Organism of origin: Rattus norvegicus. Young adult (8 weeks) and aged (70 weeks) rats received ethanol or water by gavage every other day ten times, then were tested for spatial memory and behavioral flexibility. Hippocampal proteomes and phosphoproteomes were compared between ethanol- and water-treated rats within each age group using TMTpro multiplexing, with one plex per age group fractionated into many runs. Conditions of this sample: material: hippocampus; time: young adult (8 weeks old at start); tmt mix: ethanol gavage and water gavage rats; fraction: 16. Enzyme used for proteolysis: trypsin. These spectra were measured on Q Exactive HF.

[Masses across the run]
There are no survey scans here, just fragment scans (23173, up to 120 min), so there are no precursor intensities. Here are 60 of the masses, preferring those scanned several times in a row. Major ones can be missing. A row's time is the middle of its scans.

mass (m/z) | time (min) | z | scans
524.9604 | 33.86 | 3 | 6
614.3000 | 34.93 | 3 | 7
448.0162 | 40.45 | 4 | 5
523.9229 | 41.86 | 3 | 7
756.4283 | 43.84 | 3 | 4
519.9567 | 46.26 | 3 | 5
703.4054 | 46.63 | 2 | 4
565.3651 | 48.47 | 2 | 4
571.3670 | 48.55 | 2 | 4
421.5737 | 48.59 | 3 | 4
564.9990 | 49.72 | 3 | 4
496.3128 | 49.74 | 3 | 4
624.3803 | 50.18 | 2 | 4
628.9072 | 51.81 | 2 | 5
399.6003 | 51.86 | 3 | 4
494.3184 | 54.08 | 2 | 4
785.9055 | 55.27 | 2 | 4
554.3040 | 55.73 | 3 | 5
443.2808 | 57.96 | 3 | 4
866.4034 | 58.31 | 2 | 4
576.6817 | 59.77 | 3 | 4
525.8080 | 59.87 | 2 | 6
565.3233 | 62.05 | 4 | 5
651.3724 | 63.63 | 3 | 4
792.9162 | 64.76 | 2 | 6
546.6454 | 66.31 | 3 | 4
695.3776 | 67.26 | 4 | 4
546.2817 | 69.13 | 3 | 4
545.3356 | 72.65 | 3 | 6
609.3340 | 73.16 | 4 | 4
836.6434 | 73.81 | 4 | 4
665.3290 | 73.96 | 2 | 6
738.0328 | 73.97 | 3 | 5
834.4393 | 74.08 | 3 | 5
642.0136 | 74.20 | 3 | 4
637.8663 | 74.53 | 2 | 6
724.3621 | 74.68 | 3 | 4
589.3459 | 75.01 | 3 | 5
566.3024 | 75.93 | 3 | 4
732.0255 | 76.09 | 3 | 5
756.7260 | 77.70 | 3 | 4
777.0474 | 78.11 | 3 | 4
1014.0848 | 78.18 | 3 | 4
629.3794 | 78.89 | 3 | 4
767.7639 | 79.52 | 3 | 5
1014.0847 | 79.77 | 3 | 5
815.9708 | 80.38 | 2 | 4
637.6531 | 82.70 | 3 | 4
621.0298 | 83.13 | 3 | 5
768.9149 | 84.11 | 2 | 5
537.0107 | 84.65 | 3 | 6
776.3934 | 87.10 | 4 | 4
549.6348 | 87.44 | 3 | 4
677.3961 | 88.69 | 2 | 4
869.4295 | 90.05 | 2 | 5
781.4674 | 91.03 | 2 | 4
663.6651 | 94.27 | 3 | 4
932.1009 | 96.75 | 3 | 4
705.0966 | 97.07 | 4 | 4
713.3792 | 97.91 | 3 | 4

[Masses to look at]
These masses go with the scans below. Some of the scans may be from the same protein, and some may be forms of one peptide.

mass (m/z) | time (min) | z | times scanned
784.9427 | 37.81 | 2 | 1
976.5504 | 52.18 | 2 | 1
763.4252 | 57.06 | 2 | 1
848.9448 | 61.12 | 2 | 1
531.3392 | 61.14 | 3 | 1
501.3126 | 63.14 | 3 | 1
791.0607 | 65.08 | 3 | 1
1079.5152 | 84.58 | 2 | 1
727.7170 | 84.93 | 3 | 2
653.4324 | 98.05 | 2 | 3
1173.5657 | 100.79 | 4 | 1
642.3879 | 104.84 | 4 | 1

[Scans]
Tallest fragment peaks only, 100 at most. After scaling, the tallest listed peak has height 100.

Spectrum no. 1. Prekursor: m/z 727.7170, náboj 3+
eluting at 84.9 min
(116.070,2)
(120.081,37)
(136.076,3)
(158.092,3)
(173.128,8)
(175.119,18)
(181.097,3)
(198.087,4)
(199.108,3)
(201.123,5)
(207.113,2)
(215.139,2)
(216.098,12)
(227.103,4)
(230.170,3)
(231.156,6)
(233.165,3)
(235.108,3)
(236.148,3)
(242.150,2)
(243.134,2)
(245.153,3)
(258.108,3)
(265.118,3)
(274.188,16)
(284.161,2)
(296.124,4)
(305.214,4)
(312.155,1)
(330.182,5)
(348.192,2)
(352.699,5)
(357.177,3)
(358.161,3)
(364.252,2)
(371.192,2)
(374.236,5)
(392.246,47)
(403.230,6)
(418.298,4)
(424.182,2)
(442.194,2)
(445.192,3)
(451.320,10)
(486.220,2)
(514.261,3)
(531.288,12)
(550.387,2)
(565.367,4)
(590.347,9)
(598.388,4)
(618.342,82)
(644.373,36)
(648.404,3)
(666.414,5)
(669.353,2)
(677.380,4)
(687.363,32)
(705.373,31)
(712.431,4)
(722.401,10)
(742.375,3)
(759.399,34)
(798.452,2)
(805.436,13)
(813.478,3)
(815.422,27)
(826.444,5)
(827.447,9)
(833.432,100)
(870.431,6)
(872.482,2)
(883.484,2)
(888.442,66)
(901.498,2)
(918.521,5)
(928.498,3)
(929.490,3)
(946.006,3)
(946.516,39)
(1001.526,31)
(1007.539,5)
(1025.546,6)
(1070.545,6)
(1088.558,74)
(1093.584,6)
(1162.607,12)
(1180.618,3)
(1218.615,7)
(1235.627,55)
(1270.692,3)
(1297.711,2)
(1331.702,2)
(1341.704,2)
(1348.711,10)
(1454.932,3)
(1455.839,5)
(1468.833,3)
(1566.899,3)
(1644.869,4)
Explained peaks: 175.119 = y1, 274.188 = y2, 403.230 = y3, 531.288 = y4, 644.373 = y5, 759.399 = y6, 888.442 = y7, 1001.526 = y8, 1088.558 = y9, 1235.627 = y10, 1348.711 = y11, 392.246 = b1, 618.342 = b3, 705.373 = b4, 833.432 = b5, 946.516 = b6, 1093.584 = b7, 1180.618 = b8, 158.092 = y1-NH3, 514.261 = y4-NH3, 742.375 = y6-NH3, 870.431 = y7-H2O, 1070.545 = y9-H2O, 687.363 = b4-H2O, 815.422 = b5-H2O, 928.498 = b6-H2O, 929.490 = b6-NH3, 1162.607 = b8-H2O, 364.252 = a1, 590.347 = a3, 677.380 = a4, 805.436 = a5, 918.521 = a6, 173.128 = internal-SI-CO, 198.087 = internal-SQ-H2O, 199.108 = internal-PE-CO, 201.123 = internal-SI, 207.113 = internal-FS-CO, 215.139 = internal-IE-CO, 216.098 = internal-SQ, 227.103 = internal-PE, 235.108 = internal-FS, 242.150 = internal-QL, 243.134 = internal-IE, 258.108 = internal-QE, 330.182 = internal-LFS-H2O, 348.192 = internal-LFS, 357.177 = internal-DIQ, 358.161 = internal-IED, 371.192 = internal-IQE, 442.194 = internal-PESQ, 445.192 = internal-SIED, 486.220 = internal-EDIQ, 120.081 = immonium F, 305.214 = cleaved tag
Best candidate: (tmtpro)-SPESQLFSIEDIQEVR (prob. 0.99)
Source protein: 1-phosphatidylinositol 4,5-bisphosphate phosphodiesterase delta-1 (Plcd1, P10688)
Apparently also in the isolation window: (tmtpro)-LFTC(cam)PTLETTNFK(tmtpro)/3 at m/z 727.40, with 451.320 = y1, 565.367 = b2, 598.388 = y2, 666.414 = b3, 712.431 = y3, 813.478 = y4, 826.444 = b4

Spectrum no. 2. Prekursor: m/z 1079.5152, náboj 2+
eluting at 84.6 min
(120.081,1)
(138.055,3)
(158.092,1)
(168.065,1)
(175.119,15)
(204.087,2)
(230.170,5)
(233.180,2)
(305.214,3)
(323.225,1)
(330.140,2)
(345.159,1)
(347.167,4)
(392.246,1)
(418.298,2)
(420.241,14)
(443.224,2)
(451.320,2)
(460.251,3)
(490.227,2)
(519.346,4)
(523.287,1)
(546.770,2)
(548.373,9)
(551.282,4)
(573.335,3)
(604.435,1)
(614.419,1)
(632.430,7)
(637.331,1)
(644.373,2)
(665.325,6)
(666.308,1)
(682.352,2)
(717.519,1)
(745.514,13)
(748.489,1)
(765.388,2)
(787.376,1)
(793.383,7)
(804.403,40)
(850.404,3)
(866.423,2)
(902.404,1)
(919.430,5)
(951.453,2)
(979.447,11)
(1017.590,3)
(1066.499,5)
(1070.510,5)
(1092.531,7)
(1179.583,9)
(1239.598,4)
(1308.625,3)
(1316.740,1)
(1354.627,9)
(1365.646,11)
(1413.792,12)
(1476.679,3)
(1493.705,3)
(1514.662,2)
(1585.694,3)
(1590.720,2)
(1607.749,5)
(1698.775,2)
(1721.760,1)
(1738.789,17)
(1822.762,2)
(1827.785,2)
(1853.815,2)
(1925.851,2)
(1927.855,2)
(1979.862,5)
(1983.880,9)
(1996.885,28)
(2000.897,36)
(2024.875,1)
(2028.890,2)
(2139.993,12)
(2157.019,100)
Explained peaks: 175.119 = y1, 347.167 = y3, 460.251 = y4, 573.335 = y5, 644.373 = y6, 804.403 = y7, 919.430 = y8, 1066.499 = y9, 1179.583 = y10, 1308.625 = y11, 1365.646 = y12, 1493.705 = y13, 1607.749 = y14, 1738.789 = y15, 420.241 = b1, 551.282 = b2, 665.325 = b3, 793.383 = b4, 850.404 = b5, 979.447 = b6, 1092.531 = b7, 1239.598 = b8, 1354.627 = b9, 1514.662 = b10, 1585.694 = b11, 1698.775 = b12, 158.092 = y1-NH3, 330.140 = y3-NH3, 443.224 = y4-NH3, 787.376 = y7-NH3, 902.404 = y8-NH3, 1476.679 = y13-NH3, 1590.720 = y14-NH3, 1721.760 = y15-NH3, 392.246 = a1, 523.287 = a2, 637.331 = a3, 765.388 = a4, 951.453 = a6, 1070.510 = precursor-H2O(2+), 345.159 = internal-C(cam)AL, 120.081 = immonium F, 305.214 = cleaved tag
Best candidate: (tmtpro)-DMNQGELFDC(cam)ALLGDR (prob. 0.99)
Source protein: Deubiquitinating protein VCPIP1 (Vcpip1, Q8CF97)

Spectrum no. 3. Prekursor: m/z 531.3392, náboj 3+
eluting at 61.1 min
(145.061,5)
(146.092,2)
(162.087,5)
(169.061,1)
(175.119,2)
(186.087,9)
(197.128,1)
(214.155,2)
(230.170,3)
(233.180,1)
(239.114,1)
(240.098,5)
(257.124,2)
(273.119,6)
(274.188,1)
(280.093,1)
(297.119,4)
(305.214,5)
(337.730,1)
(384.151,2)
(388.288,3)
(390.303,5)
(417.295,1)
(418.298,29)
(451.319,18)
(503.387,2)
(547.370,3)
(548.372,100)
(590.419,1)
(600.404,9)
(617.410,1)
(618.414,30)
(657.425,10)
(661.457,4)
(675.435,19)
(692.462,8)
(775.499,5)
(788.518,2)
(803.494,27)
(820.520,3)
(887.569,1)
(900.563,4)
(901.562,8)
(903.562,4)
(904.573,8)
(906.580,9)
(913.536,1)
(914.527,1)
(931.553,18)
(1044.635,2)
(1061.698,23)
Explained peaks: 451.319 = y1, 548.372 = y2, 661.457 = y3, 418.298 = b1, 618.414 = b3, 675.435 = b4, 803.494 = b5, 931.553 = b6, 1044.635 = b7, 600.404 = b3-H2O, 657.425 = b4-H2O, 913.536 = b6-H2O, 914.527 = b6-NH3, 390.303 = a1, 503.387 = a2, 590.419 = a3, 775.499 = a5, 903.562 = a6, 145.061 = internal-SG, 186.087 = internal-GQ, 257.124 = internal-QQ, 273.119 = internal-SGQ, 305.214 = cleaved tag
Best candidate: (tmtpro)-IISGQQLPK(tmtpro) (prob. 0.99)
Source protein: 1-phosphatidylinositol 4,5-bisphosphate phosphodiesterase delta-1 (Plcd1, P10688)

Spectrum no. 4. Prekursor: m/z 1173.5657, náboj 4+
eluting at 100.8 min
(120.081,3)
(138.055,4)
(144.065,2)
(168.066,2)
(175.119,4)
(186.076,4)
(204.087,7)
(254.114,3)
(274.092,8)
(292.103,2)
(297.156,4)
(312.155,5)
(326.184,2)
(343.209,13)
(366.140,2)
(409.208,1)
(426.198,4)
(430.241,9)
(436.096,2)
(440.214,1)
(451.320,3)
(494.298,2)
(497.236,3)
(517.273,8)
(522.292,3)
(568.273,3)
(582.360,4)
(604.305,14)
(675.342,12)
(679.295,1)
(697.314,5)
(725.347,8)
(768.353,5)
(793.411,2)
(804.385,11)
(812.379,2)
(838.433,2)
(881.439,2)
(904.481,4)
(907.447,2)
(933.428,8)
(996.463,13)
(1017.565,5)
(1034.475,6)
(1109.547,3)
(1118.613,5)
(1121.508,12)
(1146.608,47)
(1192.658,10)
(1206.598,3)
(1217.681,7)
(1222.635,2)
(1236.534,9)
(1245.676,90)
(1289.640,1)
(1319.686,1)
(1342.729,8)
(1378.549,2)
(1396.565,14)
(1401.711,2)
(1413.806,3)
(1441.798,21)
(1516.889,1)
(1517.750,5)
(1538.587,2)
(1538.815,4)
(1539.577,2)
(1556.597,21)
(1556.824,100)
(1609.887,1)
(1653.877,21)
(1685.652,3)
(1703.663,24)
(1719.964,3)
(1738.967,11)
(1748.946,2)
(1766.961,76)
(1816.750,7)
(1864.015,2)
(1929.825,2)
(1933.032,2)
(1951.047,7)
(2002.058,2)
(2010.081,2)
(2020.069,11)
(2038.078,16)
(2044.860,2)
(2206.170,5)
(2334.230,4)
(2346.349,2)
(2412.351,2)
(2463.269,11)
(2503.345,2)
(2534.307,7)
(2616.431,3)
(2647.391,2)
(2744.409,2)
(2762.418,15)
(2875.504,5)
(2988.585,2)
Explained peaks: 175.119 = y1, 343.209 = y3, 430.241 = y4, 517.273 = y5, 604.305 = y6, 675.342 = y7, 804.385 = y8, 933.428 = y9, 1034.475 = y10, 1121.508 = y11, 1236.534 = y12, 1396.565 = y13, 1556.597 = y14, 1703.663 = y15, 1816.750 = y16, 1929.825 = y17, 2044.860 = y18, 904.481 = b5, 1017.565 = b6, 1146.608 = b7, 1245.676 = b8, 1342.729 = b9, 1441.798 = b10, 1556.824 = b11, 1653.877 = b12, 1766.961 = b13, 1864.015 = b14, 1951.047 = b15, 2038.078 = b16, 2206.170 = b18, 2334.230 = b19, 2463.269 = b20, 2534.307 = b21, 2647.391 = b22, 2762.418 = b23, 2875.504 = b24, 2988.585 = b25, 326.184 = y3-NH3, 1378.549 = y13-H2O, 1538.587 = y14-H2O, 1539.577 = y14-NH3, 1685.652 = y15-H2O, 1538.815 = b11-H2O, 1748.946 = b13-H2O, 1933.032 = b15-H2O, 2020.069 = b16-H2O, 2744.409 = b23-H2O, 1118.613 = a7, 1217.681 = a8, 1413.806 = a10, 1738.967 = a13, 2010.081 = a16, 297.156 = internal-PAQ, 312.155 = internal-PVD, 409.208 = internal-PVDP, 426.198 = internal-PAQE, 436.096 = internal-C(cam)C(cam)D, 440.214 = internal-PSSPA, 497.236 = internal-PAQEA, 522.292 = internal-PVDPL, 568.273 = internal-PSSPAQ, 120.081 = immonium F
Best candidate: (tmtpro)-RGQEELEVPVDPLPSSPAQEALDLLFC(cam)C(cam)DSTEEASSSPAR (prob. 0.99)
Source protein: Sorting nexin-15 (Snx15, Q4V896)

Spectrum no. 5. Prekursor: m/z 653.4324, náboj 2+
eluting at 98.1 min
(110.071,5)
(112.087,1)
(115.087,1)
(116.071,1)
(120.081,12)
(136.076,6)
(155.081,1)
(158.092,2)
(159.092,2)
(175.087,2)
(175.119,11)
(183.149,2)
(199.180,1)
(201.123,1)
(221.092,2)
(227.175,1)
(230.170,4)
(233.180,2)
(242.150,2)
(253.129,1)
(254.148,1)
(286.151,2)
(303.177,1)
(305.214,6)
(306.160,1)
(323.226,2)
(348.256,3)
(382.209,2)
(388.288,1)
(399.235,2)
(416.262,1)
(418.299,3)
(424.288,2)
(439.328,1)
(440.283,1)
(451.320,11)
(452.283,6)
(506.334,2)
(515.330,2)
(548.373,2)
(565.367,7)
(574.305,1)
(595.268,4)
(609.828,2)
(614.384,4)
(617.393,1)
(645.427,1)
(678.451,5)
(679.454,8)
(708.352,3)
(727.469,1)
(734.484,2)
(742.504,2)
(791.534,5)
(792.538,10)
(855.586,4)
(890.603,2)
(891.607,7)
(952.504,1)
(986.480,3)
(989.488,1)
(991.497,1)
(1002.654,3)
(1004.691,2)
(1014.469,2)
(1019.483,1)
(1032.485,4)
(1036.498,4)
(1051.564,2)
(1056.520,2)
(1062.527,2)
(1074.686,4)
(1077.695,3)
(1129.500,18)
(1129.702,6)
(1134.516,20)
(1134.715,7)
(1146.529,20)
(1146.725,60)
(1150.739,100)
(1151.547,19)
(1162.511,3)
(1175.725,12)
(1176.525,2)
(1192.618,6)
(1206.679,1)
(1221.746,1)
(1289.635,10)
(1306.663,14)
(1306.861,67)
Explained peaks: 175.119 = y1, 303.177 = y2, 416.262 = y3, 515.330 = y4, 452.283 = b1, 565.367 = b2, 678.451 = b3, 791.534 = b4, 890.603 = b5, 158.092 = y1-NH3, 286.151 = y2-NH3, 399.235 = y3-NH3, 424.288 = a1, 112.087 = immonium R-NH3, 120.081 = immonium F, 305.214 = cleaved tag
Best candidate: (tmtpro)-FLLLVLQR (prob. 0.75); alternatively (tmtpro)-FIILVLQR (prob. 0.15)
These differ only by I and L, which have the same mass.
Source protein: E3 ubiquitin-protein ligase (Ubr1, D5MTG9)

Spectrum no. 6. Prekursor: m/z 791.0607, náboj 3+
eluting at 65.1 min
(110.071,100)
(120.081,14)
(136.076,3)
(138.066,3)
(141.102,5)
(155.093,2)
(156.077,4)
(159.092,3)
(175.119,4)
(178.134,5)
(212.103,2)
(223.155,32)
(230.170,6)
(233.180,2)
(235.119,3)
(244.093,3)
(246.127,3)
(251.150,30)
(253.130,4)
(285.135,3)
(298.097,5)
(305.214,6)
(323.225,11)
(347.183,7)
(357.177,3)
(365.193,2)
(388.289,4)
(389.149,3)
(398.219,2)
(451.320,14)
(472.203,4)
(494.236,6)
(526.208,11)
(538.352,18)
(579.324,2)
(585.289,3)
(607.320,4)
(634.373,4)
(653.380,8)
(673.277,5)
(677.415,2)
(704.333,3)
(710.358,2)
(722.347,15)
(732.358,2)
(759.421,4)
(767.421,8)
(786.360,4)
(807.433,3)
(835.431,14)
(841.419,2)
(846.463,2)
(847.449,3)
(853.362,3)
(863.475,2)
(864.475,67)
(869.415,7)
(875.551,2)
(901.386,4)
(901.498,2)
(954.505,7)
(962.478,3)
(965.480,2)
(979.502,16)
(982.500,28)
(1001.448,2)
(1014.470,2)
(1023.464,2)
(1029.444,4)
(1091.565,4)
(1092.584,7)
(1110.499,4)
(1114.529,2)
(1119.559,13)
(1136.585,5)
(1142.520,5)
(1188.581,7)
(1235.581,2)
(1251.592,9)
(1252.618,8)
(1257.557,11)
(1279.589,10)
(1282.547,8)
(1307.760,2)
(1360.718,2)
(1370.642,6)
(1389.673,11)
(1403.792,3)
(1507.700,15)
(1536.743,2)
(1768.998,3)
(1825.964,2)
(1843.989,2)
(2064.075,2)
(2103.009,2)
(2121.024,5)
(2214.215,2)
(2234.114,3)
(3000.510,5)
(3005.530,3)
Explained peaks: 451.320 = y1, 538.352 = y2, 653.380 = y3, 767.421 = y4, 864.475 = y5, 979.502 = y6, 1092.584 = y7, 1252.618 = y8, 1389.673 = y9, 1536.743 = y10, 2121.024 = y15, 2234.114 = y16, 251.150 = b2, 365.193 = b3, 494.236 = b4, 607.320 = b5, 722.347 = b6, 835.431 = b7, 982.500 = b8, 1119.559 = b9, 1279.589 = b10, 1507.700 = b12, 846.463 = y5-H2O, 847.449 = y5-NH3, 962.478 = y6-NH3, 1235.581 = y8-NH3, 2103.009 = y15-H2O, 347.183 = b3-H2O, 704.333 = b6-H2O, 965.480 = b8-NH3, 223.155 = a2, 579.324 = a5, 807.433 = a7, 954.505 = a8, 1091.565 = a9, 1251.592 = a10, 212.103 = internal-PN, 244.093 = internal-NE, 285.135 = internal-FH, 298.097 = internal-HC(cam), 357.177 = internal-LNE, 389.149 = internal-C(cam)ID, 398.219 = internal-LFH, 472.203 = internal-NEID, 526.208 = internal-HC(cam)ID, 110.071 = immonium H, 120.081 = immonium F, 305.214 = cleaved tag
Best candidate: HLNEIDLFHC(cam)IDPNDSK(tmtpro) (prob. 0.99)
Source protein: Prostaglandin E synthase 3 (Ptges3, P83868)

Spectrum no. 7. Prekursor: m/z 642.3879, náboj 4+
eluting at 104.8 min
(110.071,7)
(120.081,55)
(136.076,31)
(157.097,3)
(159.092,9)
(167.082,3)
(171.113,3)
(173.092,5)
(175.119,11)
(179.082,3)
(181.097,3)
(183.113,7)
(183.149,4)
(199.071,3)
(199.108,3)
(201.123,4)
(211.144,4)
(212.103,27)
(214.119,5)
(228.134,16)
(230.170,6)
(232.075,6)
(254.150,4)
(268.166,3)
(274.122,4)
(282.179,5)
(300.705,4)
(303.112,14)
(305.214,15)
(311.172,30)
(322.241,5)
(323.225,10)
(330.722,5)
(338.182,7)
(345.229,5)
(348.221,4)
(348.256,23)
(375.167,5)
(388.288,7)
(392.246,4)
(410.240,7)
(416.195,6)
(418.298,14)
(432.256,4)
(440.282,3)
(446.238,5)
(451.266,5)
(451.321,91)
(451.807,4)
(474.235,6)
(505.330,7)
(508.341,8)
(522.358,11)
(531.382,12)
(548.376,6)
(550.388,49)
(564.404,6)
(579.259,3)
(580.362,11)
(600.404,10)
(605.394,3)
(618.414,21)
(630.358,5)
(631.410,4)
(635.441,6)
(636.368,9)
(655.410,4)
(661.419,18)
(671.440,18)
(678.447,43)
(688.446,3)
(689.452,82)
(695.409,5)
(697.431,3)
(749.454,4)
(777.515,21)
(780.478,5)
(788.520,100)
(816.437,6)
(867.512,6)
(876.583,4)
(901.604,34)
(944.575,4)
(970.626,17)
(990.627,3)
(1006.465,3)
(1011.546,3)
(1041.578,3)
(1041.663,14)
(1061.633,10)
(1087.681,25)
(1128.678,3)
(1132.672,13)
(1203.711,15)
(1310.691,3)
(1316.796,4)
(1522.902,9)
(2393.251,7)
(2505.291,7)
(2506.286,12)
Explained peaks: 451.321 = y1, 550.388 = y2, 678.447 = y3, 777.515 = y4, 876.583 = y5, 990.627 = y6, 1087.681 = y7, 418.298 = b1, 531.382 = b2, 618.414 = b3, 689.452 = b4, 788.520 = b5, 901.604 = b6, 1061.633 = b7, 1132.672 = b8, 1203.711 = b9, 1316.796 = b10, 661.419 = y3-NH3, 600.404 = b3-H2O, 671.440 = b4-H2O, 171.113 = internal-AV, 183.113 = internal-IS-H2O, 201.123 = internal-IS, 212.103 = internal-PN, 214.119 = internal-NV, 228.134 = internal-VQ, 232.075 = internal-C(cam)A, 274.122 = internal-LC(cam), 303.112 = internal-C(cam)AA, 311.172 = internal-PNV, 375.167 = internal-YPN, 410.240 = internal-PNVV, 416.195 = internal-LC(cam)AA, 474.235 = internal-YPNV, 136.076 = immonium Y, 305.214 = cleaved tag
Best candidate: (tmtpro)-LISAVLC(cam)AALYPNVVQVK(tmtpro) (prob. 0.99)
Source protein: RNA helicase (Dhx57, A0A0G2JZH9)

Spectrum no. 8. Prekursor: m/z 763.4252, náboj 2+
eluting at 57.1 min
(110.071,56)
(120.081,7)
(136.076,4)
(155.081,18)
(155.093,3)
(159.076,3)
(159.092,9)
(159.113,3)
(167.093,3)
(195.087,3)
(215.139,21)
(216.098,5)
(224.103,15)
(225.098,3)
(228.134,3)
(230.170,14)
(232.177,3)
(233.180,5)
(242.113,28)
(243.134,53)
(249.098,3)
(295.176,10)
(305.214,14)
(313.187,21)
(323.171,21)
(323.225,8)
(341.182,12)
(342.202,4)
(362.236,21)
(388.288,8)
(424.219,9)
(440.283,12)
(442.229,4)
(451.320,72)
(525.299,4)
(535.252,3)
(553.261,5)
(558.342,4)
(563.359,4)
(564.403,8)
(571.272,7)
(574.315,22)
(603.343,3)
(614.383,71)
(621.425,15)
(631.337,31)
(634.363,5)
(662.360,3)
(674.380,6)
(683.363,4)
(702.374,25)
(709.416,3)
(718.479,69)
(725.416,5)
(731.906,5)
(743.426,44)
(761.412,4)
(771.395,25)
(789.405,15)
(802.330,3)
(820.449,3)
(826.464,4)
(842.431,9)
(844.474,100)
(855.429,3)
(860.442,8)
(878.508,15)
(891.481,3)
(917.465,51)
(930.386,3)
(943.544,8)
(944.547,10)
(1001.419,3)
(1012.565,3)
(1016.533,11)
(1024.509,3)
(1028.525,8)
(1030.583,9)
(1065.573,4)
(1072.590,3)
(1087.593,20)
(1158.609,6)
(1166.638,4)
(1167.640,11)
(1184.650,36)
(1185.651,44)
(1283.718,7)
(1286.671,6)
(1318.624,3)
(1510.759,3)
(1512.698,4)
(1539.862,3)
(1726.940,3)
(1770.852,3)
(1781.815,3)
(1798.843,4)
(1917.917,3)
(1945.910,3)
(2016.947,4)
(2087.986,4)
Explained peaks: 451.320 = y1, 614.383 = y2, 743.426 = y3, 844.474 = y4, 943.544 = y5, 1030.583 = y6, 1087.593 = y7, 1184.650 = y8, 1283.718 = y9, 243.134 = b2, 342.202 = b3, 725.416 = y3-H2O, 826.464 = y4-H2O, 1012.565 = y6-H2O, 1166.638 = y8-H2O, 215.139 = a2, 224.103 = internal-PGS-H2O, 242.113 = internal-PGS, 341.182 = internal-VPGS, 442.229 = internal-PGSVT, 571.272 = internal-PGSVTE, 136.076 = immonium Y, 305.214 = cleaved tag, 1185.651 = y8 iso1
Best candidate: IEVPGSVTEYK(tmtpro) (prob. 0.99)
Source protein: Mannose-6-phosphate isomerase (Mpi, Q68FX1)

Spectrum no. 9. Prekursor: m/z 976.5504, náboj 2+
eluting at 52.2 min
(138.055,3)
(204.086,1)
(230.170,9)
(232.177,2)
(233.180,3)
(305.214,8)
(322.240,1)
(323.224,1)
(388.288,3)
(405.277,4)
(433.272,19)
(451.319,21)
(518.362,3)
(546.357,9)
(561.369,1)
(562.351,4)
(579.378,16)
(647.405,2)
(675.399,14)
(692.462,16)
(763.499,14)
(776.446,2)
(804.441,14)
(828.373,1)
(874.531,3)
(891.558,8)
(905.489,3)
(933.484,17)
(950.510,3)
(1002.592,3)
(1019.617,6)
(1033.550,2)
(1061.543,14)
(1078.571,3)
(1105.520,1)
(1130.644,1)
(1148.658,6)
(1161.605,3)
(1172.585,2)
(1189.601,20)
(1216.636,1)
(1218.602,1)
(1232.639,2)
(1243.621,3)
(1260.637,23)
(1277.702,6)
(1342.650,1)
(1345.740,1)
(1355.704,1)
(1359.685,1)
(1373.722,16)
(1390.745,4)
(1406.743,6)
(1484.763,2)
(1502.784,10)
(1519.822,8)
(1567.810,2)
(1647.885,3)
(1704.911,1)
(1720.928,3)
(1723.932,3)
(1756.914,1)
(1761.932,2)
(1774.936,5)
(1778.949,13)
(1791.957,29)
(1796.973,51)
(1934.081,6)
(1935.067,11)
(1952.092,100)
Explained peaks: 451.319 = y1, 579.378 = y2, 692.462 = y3, 763.499 = y4, 891.558 = y5, 1019.617 = y6, 1148.658 = y7, 1277.702 = y8, 1406.743 = y9, 1519.822 = y10, 433.272 = b1, 546.357 = b2, 675.399 = b3, 804.441 = b4, 933.484 = b5, 1061.543 = b6, 1189.601 = b7, 1260.637 = b8, 1373.722 = b9, 561.369 = y2-H2O, 562.351 = y2-NH3, 874.531 = y5-NH3, 1002.592 = y6-NH3, 1130.644 = y7-H2O, 1172.585 = b7-NH3, 1243.621 = b8-NH3, 1355.704 = b9-H2O, 1484.763 = b10-NH3, 405.277 = a1, 518.362 = a2, 647.405 = a3, 776.446 = a4, 905.489 = a5, 1033.550 = a6, 1161.605 = a7, 1232.639 = a8, 1952.092 = precursor, 305.214 = cleaved tag
Best candidate: (tmtpro)-QLEEEQQALQK(tmtpro) (prob. 0.99)
Source protein: Tropomyosin beta chain (Tpm2, P58775)

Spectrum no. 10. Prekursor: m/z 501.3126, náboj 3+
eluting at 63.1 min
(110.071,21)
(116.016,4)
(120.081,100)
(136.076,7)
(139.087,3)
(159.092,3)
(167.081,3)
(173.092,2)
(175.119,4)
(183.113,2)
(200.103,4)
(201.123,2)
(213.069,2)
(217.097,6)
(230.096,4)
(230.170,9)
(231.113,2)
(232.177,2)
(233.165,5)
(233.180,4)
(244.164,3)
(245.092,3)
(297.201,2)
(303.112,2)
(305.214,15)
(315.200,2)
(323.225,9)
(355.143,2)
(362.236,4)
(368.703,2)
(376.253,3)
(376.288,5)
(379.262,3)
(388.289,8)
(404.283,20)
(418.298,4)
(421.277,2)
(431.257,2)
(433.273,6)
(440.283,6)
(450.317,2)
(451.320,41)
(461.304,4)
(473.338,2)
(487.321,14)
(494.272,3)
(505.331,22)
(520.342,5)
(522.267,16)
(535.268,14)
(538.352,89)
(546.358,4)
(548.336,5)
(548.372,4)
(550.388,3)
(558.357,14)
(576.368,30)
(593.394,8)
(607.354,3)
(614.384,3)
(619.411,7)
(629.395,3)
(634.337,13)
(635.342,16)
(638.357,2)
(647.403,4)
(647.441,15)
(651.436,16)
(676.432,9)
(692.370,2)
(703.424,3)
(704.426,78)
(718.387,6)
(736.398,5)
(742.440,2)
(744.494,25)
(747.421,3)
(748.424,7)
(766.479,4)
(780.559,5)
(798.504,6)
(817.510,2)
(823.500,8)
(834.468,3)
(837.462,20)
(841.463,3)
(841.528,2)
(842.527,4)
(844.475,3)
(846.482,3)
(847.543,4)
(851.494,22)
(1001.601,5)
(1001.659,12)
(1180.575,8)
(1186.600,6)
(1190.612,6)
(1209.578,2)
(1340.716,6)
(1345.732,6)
Explained peaks: 451.320 = y1, 538.352 = y2, 651.436 = y3, 798.504 = y4, 404.283 = b1, 505.331 = b2, 576.368 = b3, 704.426 = b4, 851.494 = b5, 520.342 = y2-H2O, 487.321 = b2-H2O, 558.357 = b3-H2O, 834.468 = b5-NH3, 376.288 = a1, 548.372 = a3, 676.432 = a4, 823.500 = a5, 173.092 = internal-TA, 183.113 = internal-IS-H2O, 200.103 = internal-AQ, 201.123 = internal-IS, 120.081 = immonium F, 305.214 = cleaved tag
Best candidate: (tmtpro)-VTAQFISK(tmtpro) (prob. 0.99)
Source protein: Sorting nexin-15 (Snx15, Q4V896)

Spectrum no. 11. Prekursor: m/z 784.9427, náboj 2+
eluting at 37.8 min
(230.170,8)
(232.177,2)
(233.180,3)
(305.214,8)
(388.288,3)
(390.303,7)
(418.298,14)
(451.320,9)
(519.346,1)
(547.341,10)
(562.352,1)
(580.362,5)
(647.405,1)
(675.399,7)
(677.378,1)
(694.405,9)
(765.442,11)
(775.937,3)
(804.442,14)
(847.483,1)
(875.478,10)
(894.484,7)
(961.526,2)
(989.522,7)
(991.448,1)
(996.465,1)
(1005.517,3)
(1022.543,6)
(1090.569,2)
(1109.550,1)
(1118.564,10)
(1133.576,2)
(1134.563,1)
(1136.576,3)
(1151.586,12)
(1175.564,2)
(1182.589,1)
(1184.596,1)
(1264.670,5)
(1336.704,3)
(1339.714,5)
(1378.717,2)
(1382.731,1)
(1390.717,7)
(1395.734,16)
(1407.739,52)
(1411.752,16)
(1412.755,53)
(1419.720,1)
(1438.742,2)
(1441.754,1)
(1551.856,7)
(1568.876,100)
Explained peaks: 451.320 = y1, 765.442 = y4, 894.484 = y5, 1022.543 = y6, 1151.586 = y7, 418.298 = b1, 547.341 = b2, 675.399 = b3, 804.442 = b4, 1118.564 = b7, 1005.517 = y6-NH3, 1133.576 = y7-H2O, 1134.563 = y7-NH3, 390.303 = a1, 519.346 = a2, 647.405 = a3, 1090.569 = a7, 775.937 = precursor-H2O(2+), 1568.876 = precursor, 305.214 = cleaved tag
Best candidate: (tmtpro)-LEQEQADK(tmtpro) (prob. 0.70)

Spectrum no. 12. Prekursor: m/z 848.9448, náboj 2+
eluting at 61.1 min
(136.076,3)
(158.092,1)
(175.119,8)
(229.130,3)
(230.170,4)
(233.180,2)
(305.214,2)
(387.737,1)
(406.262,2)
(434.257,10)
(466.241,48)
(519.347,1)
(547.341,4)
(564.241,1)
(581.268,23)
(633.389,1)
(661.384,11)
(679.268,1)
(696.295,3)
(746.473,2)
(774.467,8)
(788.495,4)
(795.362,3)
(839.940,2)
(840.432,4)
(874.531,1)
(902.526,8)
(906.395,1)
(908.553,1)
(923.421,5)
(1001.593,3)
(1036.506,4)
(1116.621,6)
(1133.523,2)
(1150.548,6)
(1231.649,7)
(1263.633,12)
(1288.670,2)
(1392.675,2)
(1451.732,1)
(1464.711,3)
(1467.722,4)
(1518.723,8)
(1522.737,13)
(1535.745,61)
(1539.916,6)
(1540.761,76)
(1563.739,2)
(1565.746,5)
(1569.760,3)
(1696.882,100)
Explained peaks: 175.119 = y1, 466.241 = y4, 581.268 = y5, 696.295 = y6, 795.362 = y7, 923.421 = y8, 1036.506 = y9, 1150.548 = y10, 1263.633 = y11, 434.257 = b1, 547.341 = b2, 661.384 = b3, 774.467 = b4, 902.526 = b5, 1001.593 = b6, 1116.621 = b7, 1231.649 = b8, 1288.670 = b9, 1451.732 = b10, 158.092 = y1-NH3, 229.130 = y2-NH3, 564.241 = y5-NH3, 679.268 = y6-NH3, 906.395 = y8-NH3, 1133.523 = y10-NH3, 406.262 = a1, 519.347 = a2, 633.389 = a3, 746.473 = a4, 874.531 = a5, 839.940 = precursor-H2O(2+), 840.432 = precursor-NH3(2+), 1696.882 = precursor, 136.076 = immonium Y, 305.214 = cleaved tag
Best candidate: (tmtpro)-ELNIQVDDGYAR (prob. 0.99)
Source protein: 1-phosphatidylinositol 4,5-bisphosphate phosphodiesterase delta-1 (Plcd1, P10688)

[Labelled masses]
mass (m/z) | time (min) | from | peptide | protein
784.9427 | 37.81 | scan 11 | (tmtpro)-LEQEQADK(tmtpro) (uncertain) | -
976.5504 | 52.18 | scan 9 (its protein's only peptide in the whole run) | (tmtpro)-QLEEEQQALQK(tmtpro) | Tpm2 (rests on one peptide)
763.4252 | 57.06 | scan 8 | IEVPGSVTEYK(tmtpro) | Mpi
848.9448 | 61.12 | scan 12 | (tmtpro)-ELNIQVDDGYAR | Plcd1
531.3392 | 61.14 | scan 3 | (tmtpro)-IISGQQLPK(tmtpro) | Plcd1
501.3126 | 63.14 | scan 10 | (tmtpro)-VTAQFISK(tmtpro) | Snx15
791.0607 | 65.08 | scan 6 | HLNEIDLFHC(cam)IDPNDSK(tmtpro) | Ptges3
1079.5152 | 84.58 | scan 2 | (tmtpro)-DMNQGELFDC(cam)ALLGDR | Vcpip1
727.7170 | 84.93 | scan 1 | (tmtpro)-SPESQLFSIEDIQEVR | Plcd1
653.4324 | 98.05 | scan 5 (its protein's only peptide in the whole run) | (tmtpro)-FLLLVLQR (I or L uncertain) | Ubr1 (rests on one peptide)
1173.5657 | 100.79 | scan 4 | (tmtpro)-RGQEELEVPVDPLPSSPAQEALDLLFC(cam)C(cam)DSTEEASSSPAR | Snx15
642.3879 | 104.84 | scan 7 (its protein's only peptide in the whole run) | (tmtpro)-LISAVLC(cam)AALYPNVVQVK(tmtpro) | Dhx57 (rests on one peptide)

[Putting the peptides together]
- Scans 1, 3 and 12: 3 peptides of 1-phosphatidylinositol 4,5-bisphosphate phosphodiesterase delta-1 (Plcd1, P10688). These scans cover residues 61-76, 171-182 and 635-643 of its 756 residues.
- Scans 4 and 10: 2 peptides of Sorting nexin-15 (Snx15, Q4V896). These scans cover residues 31-38 and 166-205 of its 338 residues.